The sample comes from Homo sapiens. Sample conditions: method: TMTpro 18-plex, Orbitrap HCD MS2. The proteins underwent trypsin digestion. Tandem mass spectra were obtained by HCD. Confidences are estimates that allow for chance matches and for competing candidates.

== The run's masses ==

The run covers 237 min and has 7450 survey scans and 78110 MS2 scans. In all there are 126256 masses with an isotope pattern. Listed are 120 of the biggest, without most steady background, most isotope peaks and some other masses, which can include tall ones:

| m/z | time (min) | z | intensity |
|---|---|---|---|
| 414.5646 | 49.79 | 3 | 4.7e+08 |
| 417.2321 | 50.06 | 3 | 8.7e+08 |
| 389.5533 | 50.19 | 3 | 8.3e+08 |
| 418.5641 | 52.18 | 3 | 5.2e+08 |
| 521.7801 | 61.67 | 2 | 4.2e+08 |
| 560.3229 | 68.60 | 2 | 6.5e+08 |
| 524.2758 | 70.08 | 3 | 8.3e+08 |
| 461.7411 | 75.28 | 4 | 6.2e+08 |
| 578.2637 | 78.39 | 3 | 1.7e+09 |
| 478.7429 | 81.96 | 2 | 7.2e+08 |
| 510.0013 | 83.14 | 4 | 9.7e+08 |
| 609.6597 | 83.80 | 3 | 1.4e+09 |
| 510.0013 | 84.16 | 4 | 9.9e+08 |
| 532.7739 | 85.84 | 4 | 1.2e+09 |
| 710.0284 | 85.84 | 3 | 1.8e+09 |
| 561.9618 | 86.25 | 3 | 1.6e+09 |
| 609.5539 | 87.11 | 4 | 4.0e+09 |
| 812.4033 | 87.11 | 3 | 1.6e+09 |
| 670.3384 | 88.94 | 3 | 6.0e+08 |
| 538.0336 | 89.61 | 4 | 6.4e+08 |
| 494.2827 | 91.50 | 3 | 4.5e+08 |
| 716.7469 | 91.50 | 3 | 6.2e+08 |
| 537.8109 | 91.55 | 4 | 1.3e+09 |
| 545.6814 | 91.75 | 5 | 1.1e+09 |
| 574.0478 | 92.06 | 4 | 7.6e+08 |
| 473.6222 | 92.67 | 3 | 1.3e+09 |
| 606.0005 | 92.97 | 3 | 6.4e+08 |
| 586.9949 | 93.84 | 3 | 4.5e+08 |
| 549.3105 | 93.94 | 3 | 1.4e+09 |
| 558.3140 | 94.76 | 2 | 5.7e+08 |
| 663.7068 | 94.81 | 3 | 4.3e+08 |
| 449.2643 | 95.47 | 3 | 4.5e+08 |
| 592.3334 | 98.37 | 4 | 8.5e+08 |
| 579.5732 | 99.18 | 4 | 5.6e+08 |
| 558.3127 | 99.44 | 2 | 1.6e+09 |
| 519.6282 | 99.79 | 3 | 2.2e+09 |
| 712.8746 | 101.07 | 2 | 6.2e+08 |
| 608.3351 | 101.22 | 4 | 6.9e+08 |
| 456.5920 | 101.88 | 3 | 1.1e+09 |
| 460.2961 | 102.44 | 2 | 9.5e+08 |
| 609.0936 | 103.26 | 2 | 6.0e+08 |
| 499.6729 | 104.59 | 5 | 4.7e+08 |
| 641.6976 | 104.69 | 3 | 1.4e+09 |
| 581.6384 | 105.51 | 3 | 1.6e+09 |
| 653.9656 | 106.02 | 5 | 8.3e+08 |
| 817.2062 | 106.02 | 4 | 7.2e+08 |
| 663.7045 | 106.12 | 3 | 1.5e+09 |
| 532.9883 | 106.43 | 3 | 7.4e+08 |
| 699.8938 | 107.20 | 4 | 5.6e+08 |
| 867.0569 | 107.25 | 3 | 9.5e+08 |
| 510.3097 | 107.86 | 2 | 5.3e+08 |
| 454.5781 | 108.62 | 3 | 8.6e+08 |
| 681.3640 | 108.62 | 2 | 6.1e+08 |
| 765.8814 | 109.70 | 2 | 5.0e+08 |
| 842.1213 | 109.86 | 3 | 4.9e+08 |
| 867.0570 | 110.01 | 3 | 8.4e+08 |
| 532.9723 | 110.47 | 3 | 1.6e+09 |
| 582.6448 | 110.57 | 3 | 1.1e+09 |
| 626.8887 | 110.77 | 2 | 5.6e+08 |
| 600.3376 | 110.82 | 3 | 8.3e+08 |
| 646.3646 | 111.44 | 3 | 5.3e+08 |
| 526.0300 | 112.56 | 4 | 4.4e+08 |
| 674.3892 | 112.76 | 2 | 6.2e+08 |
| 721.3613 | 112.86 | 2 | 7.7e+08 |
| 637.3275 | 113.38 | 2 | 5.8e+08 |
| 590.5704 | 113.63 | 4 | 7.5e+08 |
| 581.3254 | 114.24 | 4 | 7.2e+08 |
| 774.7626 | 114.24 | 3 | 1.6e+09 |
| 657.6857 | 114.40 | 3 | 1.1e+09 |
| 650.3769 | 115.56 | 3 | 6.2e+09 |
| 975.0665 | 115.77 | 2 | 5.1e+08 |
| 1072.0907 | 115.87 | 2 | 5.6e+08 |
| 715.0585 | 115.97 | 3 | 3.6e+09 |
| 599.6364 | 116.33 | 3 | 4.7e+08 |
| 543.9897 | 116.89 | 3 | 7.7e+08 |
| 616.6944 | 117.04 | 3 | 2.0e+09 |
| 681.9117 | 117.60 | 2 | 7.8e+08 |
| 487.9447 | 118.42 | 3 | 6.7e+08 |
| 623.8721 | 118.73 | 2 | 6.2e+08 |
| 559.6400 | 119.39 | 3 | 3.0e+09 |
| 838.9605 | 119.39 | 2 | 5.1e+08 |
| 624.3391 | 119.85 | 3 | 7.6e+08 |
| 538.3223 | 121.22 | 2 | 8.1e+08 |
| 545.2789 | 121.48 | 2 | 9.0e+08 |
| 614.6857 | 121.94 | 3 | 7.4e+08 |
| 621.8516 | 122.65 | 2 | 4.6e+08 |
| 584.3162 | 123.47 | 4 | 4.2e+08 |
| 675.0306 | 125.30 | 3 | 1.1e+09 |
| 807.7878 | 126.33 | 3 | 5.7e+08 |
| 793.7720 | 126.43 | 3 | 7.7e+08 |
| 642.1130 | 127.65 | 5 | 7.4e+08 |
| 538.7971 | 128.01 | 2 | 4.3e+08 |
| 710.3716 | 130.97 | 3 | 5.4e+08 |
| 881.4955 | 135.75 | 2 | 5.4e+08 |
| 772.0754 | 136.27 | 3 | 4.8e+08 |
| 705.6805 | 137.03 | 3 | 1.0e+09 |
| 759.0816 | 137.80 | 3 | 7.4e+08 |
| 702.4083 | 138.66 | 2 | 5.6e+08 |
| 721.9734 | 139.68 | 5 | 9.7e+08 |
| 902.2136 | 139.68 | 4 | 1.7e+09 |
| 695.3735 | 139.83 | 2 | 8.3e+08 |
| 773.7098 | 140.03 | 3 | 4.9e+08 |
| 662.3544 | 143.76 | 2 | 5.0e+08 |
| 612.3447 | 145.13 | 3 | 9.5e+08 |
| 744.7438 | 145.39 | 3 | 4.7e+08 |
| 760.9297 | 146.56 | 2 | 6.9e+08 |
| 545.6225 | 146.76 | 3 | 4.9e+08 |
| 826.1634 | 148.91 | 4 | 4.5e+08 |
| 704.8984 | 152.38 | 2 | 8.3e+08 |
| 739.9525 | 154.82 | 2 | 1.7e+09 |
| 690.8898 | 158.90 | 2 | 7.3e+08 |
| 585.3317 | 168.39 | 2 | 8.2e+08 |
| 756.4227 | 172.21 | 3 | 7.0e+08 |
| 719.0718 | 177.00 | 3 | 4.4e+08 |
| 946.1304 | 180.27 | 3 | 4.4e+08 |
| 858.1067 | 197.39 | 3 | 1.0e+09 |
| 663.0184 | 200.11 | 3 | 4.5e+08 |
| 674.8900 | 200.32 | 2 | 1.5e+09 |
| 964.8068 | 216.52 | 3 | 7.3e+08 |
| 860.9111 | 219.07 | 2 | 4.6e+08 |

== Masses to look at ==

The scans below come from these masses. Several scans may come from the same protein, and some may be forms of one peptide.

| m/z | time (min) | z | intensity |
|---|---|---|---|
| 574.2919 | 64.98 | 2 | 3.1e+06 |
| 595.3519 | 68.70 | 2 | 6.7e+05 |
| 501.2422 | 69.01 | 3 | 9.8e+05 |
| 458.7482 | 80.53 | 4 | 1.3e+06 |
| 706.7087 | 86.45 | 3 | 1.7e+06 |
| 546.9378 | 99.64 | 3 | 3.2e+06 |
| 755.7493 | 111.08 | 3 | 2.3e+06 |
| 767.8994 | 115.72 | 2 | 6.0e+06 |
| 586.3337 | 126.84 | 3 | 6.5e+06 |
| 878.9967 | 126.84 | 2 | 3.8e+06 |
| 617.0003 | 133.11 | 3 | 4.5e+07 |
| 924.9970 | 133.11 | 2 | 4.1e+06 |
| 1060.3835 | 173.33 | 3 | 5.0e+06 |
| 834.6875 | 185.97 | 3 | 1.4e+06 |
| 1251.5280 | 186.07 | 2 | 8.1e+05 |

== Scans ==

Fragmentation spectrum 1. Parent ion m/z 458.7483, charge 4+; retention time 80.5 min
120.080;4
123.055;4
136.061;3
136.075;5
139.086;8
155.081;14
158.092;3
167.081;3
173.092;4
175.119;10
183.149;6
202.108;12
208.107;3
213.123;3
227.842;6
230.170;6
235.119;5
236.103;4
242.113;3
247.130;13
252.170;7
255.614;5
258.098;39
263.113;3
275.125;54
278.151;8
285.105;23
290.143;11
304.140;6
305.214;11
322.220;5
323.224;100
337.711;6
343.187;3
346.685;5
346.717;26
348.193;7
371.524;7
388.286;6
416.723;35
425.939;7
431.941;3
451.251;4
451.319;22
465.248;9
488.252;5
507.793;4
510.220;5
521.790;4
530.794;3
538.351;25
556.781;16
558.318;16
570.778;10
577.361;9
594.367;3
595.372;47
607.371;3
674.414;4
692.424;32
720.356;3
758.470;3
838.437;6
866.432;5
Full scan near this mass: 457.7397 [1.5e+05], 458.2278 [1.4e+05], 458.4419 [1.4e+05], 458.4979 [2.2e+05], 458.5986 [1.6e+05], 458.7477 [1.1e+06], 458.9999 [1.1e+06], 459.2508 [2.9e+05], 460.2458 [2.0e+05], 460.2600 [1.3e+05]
Suggested sequence: [+304.2071]-HHPSS[+79.9663]PLPGSK[+304.2071]
ID confidence: medium
Close rivals: [+304.2071]-HHPS[+79.9663]SPLPGSK[+304.2071] (very low)
The doubt is over which residue is modified.
Protein: KAT8 regulatory NSL complex subunit 3 (KANSL3, Q9P2N6)
Interpreted peaks (top candidate):
242.113  internal-PGS
305.214  cleaved tag
337.711  y4-H2O++
346.717  y4++
416.723  b5-H3PO4++
451.319  y1
465.248  b6-H3PO4++
521.790  b7-H3PO4++
538.351  y2
570.778  b7++
577.361  y3-H2O
595.372  y3
674.414  y4-H2O
692.424  y4

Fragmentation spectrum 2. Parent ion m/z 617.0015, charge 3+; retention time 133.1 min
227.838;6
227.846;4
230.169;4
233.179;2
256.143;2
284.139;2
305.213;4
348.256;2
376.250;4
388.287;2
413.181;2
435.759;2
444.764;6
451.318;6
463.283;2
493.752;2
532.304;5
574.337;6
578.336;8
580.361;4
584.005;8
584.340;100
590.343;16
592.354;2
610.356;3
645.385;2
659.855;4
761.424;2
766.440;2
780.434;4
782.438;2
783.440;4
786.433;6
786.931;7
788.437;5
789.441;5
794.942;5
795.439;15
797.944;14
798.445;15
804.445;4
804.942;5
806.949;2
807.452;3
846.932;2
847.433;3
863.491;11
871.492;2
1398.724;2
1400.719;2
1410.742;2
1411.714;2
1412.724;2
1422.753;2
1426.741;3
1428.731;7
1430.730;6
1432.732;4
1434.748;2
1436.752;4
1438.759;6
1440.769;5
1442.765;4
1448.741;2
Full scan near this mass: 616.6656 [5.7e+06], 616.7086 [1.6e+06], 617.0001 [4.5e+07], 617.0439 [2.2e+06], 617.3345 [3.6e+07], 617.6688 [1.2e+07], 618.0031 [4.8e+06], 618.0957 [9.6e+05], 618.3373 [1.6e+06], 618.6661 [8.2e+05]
Suggested sequence: [+304.2071]-ASS[+79.9663]LSRPWEK[+304.2071]
ID confidence: fairly high
Close rivals: none found
Protein: Pleckstrin homology domain-containing family O member 1 (PLEKHO1, Q53GL0)
Interpreted peaks:
305.213  cleaved tag
348.256  a1
376.250  b1
413.181  internal-PWE
444.764  b6-H3PO4++
451.318  y1
463.283  b2
493.752  b6++
532.304  b3-H3PO4
580.361  y2
584.340  p-H3PO4+++
610.356  y7++
645.385  b4-H3PO4
766.440  y3
863.491  y4

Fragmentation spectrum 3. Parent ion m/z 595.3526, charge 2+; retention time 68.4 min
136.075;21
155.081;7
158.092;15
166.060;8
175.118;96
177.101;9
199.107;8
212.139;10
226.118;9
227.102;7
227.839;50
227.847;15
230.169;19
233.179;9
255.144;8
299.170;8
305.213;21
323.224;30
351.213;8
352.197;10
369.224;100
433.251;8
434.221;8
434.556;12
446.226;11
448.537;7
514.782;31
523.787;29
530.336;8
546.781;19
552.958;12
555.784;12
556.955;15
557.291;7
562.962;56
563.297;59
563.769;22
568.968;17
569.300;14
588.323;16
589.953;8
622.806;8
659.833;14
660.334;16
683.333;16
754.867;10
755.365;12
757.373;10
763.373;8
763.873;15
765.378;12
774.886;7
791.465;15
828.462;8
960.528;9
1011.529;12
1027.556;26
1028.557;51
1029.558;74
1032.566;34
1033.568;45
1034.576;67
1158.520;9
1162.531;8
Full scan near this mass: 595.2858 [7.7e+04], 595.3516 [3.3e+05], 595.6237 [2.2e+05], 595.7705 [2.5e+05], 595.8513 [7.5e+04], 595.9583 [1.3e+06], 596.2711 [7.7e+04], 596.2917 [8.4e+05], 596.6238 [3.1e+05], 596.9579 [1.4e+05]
Suggested sequence: no peptide assigned

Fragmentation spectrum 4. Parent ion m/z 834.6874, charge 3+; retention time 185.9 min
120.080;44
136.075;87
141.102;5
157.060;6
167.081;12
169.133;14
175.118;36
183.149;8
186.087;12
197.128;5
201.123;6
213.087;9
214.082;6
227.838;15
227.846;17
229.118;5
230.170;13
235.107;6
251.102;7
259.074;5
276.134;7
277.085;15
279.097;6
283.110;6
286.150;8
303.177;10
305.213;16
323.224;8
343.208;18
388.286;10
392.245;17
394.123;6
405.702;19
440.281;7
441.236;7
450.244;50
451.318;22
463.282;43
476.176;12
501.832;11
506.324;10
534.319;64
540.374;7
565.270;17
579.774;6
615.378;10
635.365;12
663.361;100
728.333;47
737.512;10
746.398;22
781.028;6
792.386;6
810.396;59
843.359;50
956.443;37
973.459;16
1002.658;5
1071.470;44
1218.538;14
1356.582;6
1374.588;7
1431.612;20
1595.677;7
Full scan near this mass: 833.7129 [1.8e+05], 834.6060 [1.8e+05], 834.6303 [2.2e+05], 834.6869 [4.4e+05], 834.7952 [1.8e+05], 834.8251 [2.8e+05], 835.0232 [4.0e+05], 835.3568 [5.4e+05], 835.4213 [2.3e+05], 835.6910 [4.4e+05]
Suggested sequence: [+304.2071]-SAAEM[+15.9949]YGSS[+79.9663]FDLDYDFQR
ID confidence: low
Close rivals: [+304.2071]-SAAEM[+15.9949]YGS[+79.9663]SFDLDYDFQR (low)
The doubt is over which residue is modified.
Protein: a variant or close relative of Heterogeneous nuclear ribonucleoproteins C1/C2 (HNRNPC, P07910)
Interpreted peaks (top candidate):
120.080  immonium F
136.075  immonium Y
175.118  y1
201.123  internal-DL-CO
229.118  internal-DL
251.102  internal-DY-CO
259.074  internal-EM[+15.9949]-H2O
276.134  internal-FQ
277.085  internal-EM[+15.9949]
279.097  internal-DY
286.150  y2-NH3
303.177  y2
305.213  cleaved tag
392.245  b1
394.123  internal-DYD
450.244  y3
463.282  b2
506.324  a3
534.319  b3
565.270  y4
635.365  a4
663.361  b4
728.333  y5
746.398  b5-CH4SO
792.386  b5-H2O
810.396  b5
843.359  y6
956.443  y7
973.459  b6
1071.470  y8
1218.538  y9
1374.588  y11-H3PO4
1431.612  y12-H3PO4

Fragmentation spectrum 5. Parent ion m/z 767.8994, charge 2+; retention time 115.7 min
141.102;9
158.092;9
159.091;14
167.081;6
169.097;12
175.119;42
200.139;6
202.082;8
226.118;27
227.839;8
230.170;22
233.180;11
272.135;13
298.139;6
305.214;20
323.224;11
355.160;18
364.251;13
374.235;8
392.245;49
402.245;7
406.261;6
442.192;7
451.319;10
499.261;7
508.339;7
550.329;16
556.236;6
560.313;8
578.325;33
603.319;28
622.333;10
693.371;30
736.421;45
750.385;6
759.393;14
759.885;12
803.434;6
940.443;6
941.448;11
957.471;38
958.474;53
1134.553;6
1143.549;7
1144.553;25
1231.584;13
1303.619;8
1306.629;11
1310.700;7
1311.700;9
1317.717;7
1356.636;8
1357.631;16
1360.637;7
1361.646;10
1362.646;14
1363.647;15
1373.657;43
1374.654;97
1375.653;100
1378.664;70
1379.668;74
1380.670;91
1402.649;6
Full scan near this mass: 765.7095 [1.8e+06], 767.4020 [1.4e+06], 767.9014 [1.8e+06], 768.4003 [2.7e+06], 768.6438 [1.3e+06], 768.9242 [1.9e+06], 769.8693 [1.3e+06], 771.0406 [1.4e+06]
Suggested sequence: [+304.2071]-SWPQESNLNR
ID confidence: high
Close rivals: none found
Protein: Condensin-2 complex subunit D3 (NCAPD3, P42695)
Interpreted peaks:
158.092  y1-NH3
159.091  immonium W
175.119  y1
272.135  y2-NH3
305.214  cleaved tag
355.160  internal-PQE
364.251  a1
392.245  b1
402.245  y3
442.192  internal-PQES
499.261  y4-NH3
550.329  a2
556.236  internal-PQESN
560.313  b2-H2O
578.325  b2
603.319  y5
803.434  b4
940.443  y8-NH3
957.471  y8
1143.549  y9

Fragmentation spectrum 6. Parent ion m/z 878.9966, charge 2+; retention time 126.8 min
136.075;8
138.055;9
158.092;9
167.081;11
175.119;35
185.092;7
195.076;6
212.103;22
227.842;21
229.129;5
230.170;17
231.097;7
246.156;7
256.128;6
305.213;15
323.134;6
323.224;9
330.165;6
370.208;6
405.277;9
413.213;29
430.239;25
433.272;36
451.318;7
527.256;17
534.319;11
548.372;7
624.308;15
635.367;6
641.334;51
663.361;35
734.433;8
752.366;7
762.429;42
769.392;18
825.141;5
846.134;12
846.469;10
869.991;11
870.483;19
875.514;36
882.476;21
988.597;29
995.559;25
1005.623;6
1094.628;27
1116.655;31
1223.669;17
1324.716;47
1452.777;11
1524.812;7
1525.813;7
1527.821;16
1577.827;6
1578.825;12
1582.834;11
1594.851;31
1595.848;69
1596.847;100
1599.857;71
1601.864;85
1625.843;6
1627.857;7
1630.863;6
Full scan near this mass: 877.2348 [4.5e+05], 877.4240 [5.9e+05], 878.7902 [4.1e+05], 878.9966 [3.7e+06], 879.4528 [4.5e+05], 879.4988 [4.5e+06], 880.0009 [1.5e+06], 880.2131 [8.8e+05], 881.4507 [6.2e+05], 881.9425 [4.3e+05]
Suggested sequence: [+304.2071]-QTEVLLQPNPSAR
ID confidence: high
Close rivals: none found
Protein: Endophilin-B2 (SH3GLB2, Q9NR46)
Interpreted peaks:
158.092  y1-NH3
167.081  internal-PS-H2O
175.119  y1
185.092  internal-PS
212.103  internal-PN
229.129  y2-NH3
231.097  internal-TE
246.156  y2
256.128  internal-PSA
305.213  cleaved tag
330.165  internal-TEV
405.277  a1
413.213  y4-NH3
430.239  y4
433.272  b1
527.256  y5-NH3
534.319  b2
624.308  y6-NH3
635.367  a3
641.334  y6
663.361  b3
734.433  a4
752.366  y7-NH3
762.429  b4
769.392  y7
869.991  p-H2O++
870.483  p-NH3++
875.514  b5
882.476  y8
988.597  b6
995.559  y9
1094.628  y10
1116.655  b7
1223.669  y11
1324.716  y12

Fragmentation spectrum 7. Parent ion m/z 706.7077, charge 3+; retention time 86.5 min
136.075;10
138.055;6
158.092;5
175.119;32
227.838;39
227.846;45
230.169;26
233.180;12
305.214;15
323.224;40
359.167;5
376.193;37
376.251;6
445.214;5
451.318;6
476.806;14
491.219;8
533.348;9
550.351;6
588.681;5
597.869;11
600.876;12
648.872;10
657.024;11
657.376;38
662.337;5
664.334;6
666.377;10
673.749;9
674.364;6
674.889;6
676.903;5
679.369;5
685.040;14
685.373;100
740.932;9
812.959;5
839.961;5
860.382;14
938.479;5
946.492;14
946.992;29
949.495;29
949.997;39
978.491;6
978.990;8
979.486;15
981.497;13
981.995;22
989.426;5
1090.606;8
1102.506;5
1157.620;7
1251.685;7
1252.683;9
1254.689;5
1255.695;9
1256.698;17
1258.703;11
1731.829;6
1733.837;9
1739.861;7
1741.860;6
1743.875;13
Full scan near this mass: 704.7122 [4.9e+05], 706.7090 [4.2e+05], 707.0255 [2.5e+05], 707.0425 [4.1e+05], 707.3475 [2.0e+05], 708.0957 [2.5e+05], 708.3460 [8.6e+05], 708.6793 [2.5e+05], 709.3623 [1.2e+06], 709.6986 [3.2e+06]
Suggested sequence: [+304.2071]-SK[+304.2071]QLESAQM[+15.9949]DSNR
ID confidence: fairly high
Close rivals: none found
Protein: Kinesin heavy chain isoform 5C (KIF5C, O60282)
Interpreted peaks:
158.092  y1-NH3
175.119  y1
305.214  cleaved tag
359.167  y3-NH3
376.193  y3
476.806  b3++
491.219  y4
533.348  b4++
597.869  b5++
676.903  b7++
685.373  p-CH4SO+++
740.932  b8++
860.382  y8-CH4SO
989.426  y9-CH4SO
1102.506  y10-CH4SO

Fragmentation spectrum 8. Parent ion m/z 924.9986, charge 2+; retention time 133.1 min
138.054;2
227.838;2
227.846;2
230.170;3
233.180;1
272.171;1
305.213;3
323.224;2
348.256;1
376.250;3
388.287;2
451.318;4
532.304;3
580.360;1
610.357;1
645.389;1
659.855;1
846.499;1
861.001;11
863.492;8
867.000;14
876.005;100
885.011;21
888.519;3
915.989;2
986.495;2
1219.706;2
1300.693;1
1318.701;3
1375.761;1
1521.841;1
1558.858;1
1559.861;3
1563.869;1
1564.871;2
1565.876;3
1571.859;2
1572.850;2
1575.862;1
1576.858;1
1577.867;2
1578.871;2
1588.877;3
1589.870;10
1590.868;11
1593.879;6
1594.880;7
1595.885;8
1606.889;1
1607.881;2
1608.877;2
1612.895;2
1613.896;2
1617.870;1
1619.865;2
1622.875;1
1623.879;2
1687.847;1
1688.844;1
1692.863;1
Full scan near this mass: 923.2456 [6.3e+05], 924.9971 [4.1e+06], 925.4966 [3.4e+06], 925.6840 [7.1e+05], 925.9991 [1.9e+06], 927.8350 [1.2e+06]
The same neutral mass as scan 2, at another charge and at about the same time. Shared peaks include that scan's b1, y1, y2, y4 and y7++.
Suggested sequence: [+304.2071]-ASS[+79.9663]LSRPWEK[+304.2071]
ID confidence: low
Close rivals: [+304.2071]-AS[+79.9663]SLSRPWEK[+304.2071] (low)
The doubt is over which residue is modified.
Protein: Pleckstrin homology domain-containing family O member 1 (PLEKHO1, Q53GL0)
Interpreted peaks (top candidate):
305.213  cleaved tag
348.256  a1
376.250  b1
451.318  y1
532.304  b3-H3PO4
580.360  y2
610.357  y7++
645.389  b4-H3PO4
863.492  y4
876.005  p-H3PO4++
888.519  b6-H3PO4
915.989  p-H2O++
986.495  b6
1219.706  y7
1300.693  b9-H3PO4
1375.761  y9-H3PO4

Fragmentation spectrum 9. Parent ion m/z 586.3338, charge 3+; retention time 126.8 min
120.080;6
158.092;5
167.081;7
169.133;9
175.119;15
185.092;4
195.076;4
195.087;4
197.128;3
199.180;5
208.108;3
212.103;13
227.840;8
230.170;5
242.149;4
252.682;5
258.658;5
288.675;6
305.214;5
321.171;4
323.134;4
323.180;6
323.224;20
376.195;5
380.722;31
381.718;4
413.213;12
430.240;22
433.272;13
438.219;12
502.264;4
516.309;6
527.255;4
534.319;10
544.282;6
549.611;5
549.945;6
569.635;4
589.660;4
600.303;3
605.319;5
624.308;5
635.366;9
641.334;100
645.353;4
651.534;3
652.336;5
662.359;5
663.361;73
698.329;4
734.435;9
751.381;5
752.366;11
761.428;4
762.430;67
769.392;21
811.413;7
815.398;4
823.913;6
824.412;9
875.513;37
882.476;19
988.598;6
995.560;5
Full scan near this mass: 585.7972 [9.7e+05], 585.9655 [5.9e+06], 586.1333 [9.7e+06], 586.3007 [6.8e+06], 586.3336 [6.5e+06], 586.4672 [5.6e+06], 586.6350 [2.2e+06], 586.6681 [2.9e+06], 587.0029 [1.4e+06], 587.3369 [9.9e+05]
Same neutral mass as scan 6, at another charge and at about the same time. The peaks in common include that scan's b5, b6, y1, y4, y6, y7, y8 and y9.
Suggested sequence: [+304.2071]-QTEVLLQPNPSAR
ID confidence: high
Close rivals: none found
Protein: Endophilin-B2 (SH3GLB2, Q9NR46)
Interpreted peaks:
158.092  y1-NH3
167.081  internal-PS-H2O
175.119  y1
185.092  internal-PS
212.103  internal-PN
242.149  internal-LQ
305.214  cleaved tag
321.171  y6++
376.195  y7-H2O++
413.213  y4-NH3
430.240  y4
433.272  b1
516.309  b2-H2O
527.255  y5-NH3
534.319  b2
544.282  y5
624.308  y6-NH3
635.366  a3
641.334  y6
645.353  b3-H2O
663.361  b3
734.435  a4
751.381  y7-H2O
752.366  y7-NH3
762.430  b4
769.392  y7
875.513  b5
882.476  y8
988.598  b6
995.560  y9

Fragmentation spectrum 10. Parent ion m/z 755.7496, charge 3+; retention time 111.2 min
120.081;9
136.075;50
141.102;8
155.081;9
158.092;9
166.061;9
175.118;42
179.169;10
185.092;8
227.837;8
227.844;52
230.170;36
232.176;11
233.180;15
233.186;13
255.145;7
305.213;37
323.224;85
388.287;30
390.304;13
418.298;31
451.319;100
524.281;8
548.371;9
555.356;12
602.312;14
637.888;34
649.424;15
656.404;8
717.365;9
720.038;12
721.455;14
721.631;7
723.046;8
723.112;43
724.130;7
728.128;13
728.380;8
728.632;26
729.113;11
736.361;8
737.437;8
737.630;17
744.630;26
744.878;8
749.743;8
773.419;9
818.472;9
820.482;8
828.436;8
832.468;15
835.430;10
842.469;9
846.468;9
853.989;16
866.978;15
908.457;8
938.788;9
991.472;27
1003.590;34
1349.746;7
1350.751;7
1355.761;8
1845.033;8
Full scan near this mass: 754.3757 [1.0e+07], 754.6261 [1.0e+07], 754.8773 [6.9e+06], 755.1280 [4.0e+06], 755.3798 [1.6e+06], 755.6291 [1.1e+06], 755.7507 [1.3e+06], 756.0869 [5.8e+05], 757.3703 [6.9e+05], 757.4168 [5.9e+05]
Suggested sequence: [+304.2071]-IHTGEK[+304.2071]PYEC[+47.9847]K[+304.2071]
ID confidence: low
Close rivals: [+304.2071]-LHTGEK[+304.2071]PYEC[+47.9847]K[+304.2071] (low)
Mass alone cannot separate the I and L versions.
Protein: Zinc finger protein 791 (ZNF791, Q3KP31) (or a close relative)
Interpreted peaks (top candidate):
136.075  immonium Y
305.213  cleaved tag
390.304  a1
418.298  b1
451.319  y1
555.356  b2
602.312  y2
637.888  b6++
656.404  b3
749.743  p-H2O+++
832.468  b9++
842.469  b5
991.472  y5

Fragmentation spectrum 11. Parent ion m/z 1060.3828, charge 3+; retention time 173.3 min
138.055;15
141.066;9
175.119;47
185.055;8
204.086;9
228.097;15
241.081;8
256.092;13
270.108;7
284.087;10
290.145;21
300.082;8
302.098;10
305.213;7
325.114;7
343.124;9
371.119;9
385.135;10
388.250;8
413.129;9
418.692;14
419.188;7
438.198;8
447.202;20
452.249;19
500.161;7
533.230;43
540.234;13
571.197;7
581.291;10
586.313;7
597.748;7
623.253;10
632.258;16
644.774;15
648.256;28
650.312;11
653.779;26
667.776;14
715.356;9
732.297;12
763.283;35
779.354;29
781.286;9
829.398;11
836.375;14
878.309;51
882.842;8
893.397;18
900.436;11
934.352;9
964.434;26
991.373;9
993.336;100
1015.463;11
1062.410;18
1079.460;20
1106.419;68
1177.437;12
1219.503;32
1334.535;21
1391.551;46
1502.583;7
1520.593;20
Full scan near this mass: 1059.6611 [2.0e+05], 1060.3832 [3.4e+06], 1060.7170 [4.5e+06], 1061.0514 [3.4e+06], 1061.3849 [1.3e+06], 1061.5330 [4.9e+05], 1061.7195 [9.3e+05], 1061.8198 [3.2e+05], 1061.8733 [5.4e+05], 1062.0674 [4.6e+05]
Suggested sequence: [+304.2071]-M[+15.9949]ES[+79.9663]EGGADDS[+79.9663]AEEGDLLDDDDNEDR
ID confidence: high
Close rivals: none found
Protein: Heterogeneous nuclear ribonucleoproteins C1/C2 (HNRNPC, P07910)
Interpreted peaks:
175.119  y1
290.145  y2
302.098  internal-ADD
305.213  cleaved tag
419.188  y3
452.249  b1
533.230  y4
581.291  b2
648.256  y5
650.312  b3-H3PO4
763.283  y6
779.354  b4-H3PO4
836.375  b5-H3PO4
878.309  y7
893.397  b6-H3PO4
934.352  b5
964.434  b7-H3PO4
991.373  b6
993.336  y8
1062.410  b7
1079.460  b8-H3PO4
1106.419  y9
1177.437  b8
1219.503  y10
1334.535  y11
1391.551  y12
1502.583  y13-H2O
1520.593  y13

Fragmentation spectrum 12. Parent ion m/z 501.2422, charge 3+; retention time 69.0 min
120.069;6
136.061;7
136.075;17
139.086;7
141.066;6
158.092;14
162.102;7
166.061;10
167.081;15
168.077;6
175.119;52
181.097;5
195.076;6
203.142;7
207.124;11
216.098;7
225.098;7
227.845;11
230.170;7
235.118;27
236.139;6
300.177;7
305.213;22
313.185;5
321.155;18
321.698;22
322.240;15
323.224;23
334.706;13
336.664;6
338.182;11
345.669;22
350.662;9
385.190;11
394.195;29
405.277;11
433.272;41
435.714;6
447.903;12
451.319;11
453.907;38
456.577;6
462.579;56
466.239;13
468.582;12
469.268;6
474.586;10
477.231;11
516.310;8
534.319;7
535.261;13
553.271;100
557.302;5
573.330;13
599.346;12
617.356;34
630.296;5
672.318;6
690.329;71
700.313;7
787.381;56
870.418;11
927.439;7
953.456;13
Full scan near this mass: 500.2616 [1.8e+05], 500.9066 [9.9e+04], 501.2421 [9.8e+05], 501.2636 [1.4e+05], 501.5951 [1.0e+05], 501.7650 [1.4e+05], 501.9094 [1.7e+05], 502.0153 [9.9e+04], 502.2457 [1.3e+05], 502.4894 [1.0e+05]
Suggested sequence: [+304.2071]-QTT[+79.9663]PHSQYR
ID confidence: high
Close rivals: none found
Protein: Pleckstrin homology domain-containing family O member 1 (PLEKHO1, Q53GL0)
Interpreted peaks:
136.075  immonium Y
158.092  y1-NH3
175.119  y1
207.124  internal-PH-CO
216.098  internal-SQ
225.098  internal-HS
235.118  internal-PH
305.213  cleaved tag
321.155  y2-NH3
336.664  y5-H2O++
338.182  y2
345.669  y5++
385.190  y6-H2O++
394.195  y6++
405.277  a1
433.272  b1
435.714  y7-H3PO4++
466.239  y3
468.582  p-H3PO4+++
516.310  b2-H2O
534.319  b2
535.261  y4-H2O
553.271  y4
617.356  b3-H3PO4
672.318  y5-H2O
690.329  y5
787.381  y6
870.418  y7-H3PO4

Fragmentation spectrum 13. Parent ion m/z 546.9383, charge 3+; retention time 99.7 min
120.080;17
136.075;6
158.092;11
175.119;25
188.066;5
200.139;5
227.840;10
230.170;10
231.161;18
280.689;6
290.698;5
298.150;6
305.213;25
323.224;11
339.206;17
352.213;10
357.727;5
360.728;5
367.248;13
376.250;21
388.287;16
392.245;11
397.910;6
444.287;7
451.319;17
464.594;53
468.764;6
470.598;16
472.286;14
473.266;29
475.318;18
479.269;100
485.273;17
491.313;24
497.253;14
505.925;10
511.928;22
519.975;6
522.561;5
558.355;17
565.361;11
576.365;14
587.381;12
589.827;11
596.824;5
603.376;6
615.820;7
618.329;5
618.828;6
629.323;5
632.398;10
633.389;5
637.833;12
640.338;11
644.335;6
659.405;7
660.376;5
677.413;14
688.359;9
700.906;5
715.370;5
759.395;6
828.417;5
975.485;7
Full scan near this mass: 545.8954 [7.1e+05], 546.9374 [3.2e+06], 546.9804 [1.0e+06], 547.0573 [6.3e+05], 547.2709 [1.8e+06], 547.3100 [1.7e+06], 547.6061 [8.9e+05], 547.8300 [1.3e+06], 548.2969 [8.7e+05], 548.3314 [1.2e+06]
Suggested sequence: no peptide assigned

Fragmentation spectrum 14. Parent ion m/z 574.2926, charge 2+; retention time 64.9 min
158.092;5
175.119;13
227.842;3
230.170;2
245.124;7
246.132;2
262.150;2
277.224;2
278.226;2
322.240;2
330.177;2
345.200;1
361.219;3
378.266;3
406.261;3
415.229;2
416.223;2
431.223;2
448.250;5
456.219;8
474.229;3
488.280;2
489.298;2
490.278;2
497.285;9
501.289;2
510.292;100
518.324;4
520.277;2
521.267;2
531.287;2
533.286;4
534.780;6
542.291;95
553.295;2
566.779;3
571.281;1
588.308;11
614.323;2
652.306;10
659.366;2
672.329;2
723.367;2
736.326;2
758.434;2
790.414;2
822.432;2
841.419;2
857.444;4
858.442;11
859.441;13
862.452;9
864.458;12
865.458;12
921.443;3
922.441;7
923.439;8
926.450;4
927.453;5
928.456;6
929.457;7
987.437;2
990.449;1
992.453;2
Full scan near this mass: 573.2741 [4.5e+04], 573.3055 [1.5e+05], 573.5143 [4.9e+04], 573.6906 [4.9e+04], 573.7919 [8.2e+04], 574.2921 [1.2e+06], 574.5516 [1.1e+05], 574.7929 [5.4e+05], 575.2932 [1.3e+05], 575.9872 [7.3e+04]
Suggested sequence: [+304.2071]-TM[+15.9949]M[+15.9949]SVSR
ID confidence: fairly high
Close rivals: none found
Protein: Nuclear nucleic acid-binding protein C1D (C1D, Q13901)
Interpreted peaks:
158.092  y1-NH3
175.119  y1
245.124  y2-NH3
262.150  y2
361.219  y3
378.266  a1
406.261  b1
431.223  y4-NH3
448.250  y4
489.298  b2-CH4SO
531.287  y5-CH4SO
542.291  p-CH4SO++
553.295  b2
672.329  a3
723.367  b4-CH4SO
822.432  b5-CH4SO

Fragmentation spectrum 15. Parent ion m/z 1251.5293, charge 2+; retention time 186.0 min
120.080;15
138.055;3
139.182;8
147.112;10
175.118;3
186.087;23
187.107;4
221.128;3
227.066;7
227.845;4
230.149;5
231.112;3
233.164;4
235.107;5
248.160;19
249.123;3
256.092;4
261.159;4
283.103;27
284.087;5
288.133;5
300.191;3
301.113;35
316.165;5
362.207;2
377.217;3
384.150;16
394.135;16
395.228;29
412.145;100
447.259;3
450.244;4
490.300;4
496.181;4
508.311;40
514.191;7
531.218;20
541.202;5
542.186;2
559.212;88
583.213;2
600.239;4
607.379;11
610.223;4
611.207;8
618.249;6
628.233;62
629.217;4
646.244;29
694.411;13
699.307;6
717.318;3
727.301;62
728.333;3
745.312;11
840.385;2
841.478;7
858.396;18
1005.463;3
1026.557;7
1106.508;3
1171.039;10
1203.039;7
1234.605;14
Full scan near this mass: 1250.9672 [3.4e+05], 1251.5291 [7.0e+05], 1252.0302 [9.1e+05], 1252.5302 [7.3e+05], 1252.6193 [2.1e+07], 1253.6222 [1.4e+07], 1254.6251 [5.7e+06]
Suggested sequence: [+304.2071]-SAAEM[+15.9949]YGS[+79.9663]SFDLDYDFQR
ID confidence: very low
Close rivals: [+304.2071]-S[+79.9663]AAEM[+15.9949]YGSSFDLDYDFQR (very low); [+304.2071]-SAAEM[+15.9949]YGSS[+79.9663]FDLDYDFQR (very low); [+304.2071]-SAAEM[+15.9949]Y[+79.9663]GSSFDLDYDFQR (very low)
The doubt is over which residue is modified.
Protein: a variant or close relative of Heterogeneous nuclear ribonucleoproteins C1/C2 (HNRNPC, P07910), if the peptide is right
Interpreted peaks (top candidate):
120.080  immonium F
175.118  y1
450.244  y3
728.333  y5

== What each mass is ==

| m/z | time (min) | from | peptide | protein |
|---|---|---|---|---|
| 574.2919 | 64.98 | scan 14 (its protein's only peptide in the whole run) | [+304.2071]-TM[+15.9949]M[+15.9949]SVSR | C1D (rests on one peptide) |
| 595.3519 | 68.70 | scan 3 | unassigned | - |
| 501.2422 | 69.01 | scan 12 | [+304.2071]-QTT[+79.9663]PHSQYR | PLEKHO1 |
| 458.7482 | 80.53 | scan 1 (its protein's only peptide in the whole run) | [+304.2071]-HHPSS[+79.9663]PLPGSK[+304.2071] (site uncertain) | KANSL3 (rests on one peptide) |
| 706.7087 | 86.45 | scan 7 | [+304.2071]-SK[+304.2071]QLESAQM[+15.9949]DSNR | KIF5C |
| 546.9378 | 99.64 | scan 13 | unassigned | - |
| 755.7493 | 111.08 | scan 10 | [+304.2071]-IHTGEK[+304.2071]PYEC[+47.9847]K[+304.2071] (I or L uncertain) | ZNF791 (or a close relative) |
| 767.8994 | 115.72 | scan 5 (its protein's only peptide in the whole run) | [+304.2071]-SWPQESNLNR | NCAPD3 (rests on one peptide) |
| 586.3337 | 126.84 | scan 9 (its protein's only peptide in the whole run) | [+304.2071]-QTEVLLQPNPSAR | SH3GLB2 (rests on one peptide) |
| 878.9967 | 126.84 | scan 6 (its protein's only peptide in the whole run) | [+304.2071]-QTEVLLQPNPSAR | SH3GLB2 (rests on one peptide) |
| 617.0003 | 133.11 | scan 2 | [+304.2071]-ASS[+79.9663]LSRPWEK[+304.2071] | PLEKHO1 |
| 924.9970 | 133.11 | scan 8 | [+304.2071]-ASS[+79.9663]LSRPWEK[+304.2071] (site uncertain) | PLEKHO1 |
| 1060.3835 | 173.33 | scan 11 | [+304.2071]-M[+15.9949]ES[+79.9663]EGGADDS[+79.9663]AEEGDLLDDDDNEDR | HNRNPC |
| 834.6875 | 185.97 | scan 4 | [+304.2071]-SAAEM[+15.9949]YGSS[+79.9663]FDLDYDFQR (site uncertain) | a variant or close relative of HNRNPC |
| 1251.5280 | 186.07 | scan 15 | [+304.2071]-SAAEM[+15.9949]YGS[+79.9663]SFDLDYDFQR (only a guess) | a variant or close relative of HNRNPC, if the peptide is right |

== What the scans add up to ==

- Scans 2, 8 and 12: 2 peptides of Pleckstrin homology domain-containing family O member 1 (PLEKHO1, Q53GL0). These scans cover residues 237-246 and 397-405 of its 409 residues.
- Scans 4 and 11: 2 peptides of Heterogeneous nuclear ribonucleoproteins C1/C2 (HNRNPC, P07910) or of its close relatives. Scan 15 may belong here too.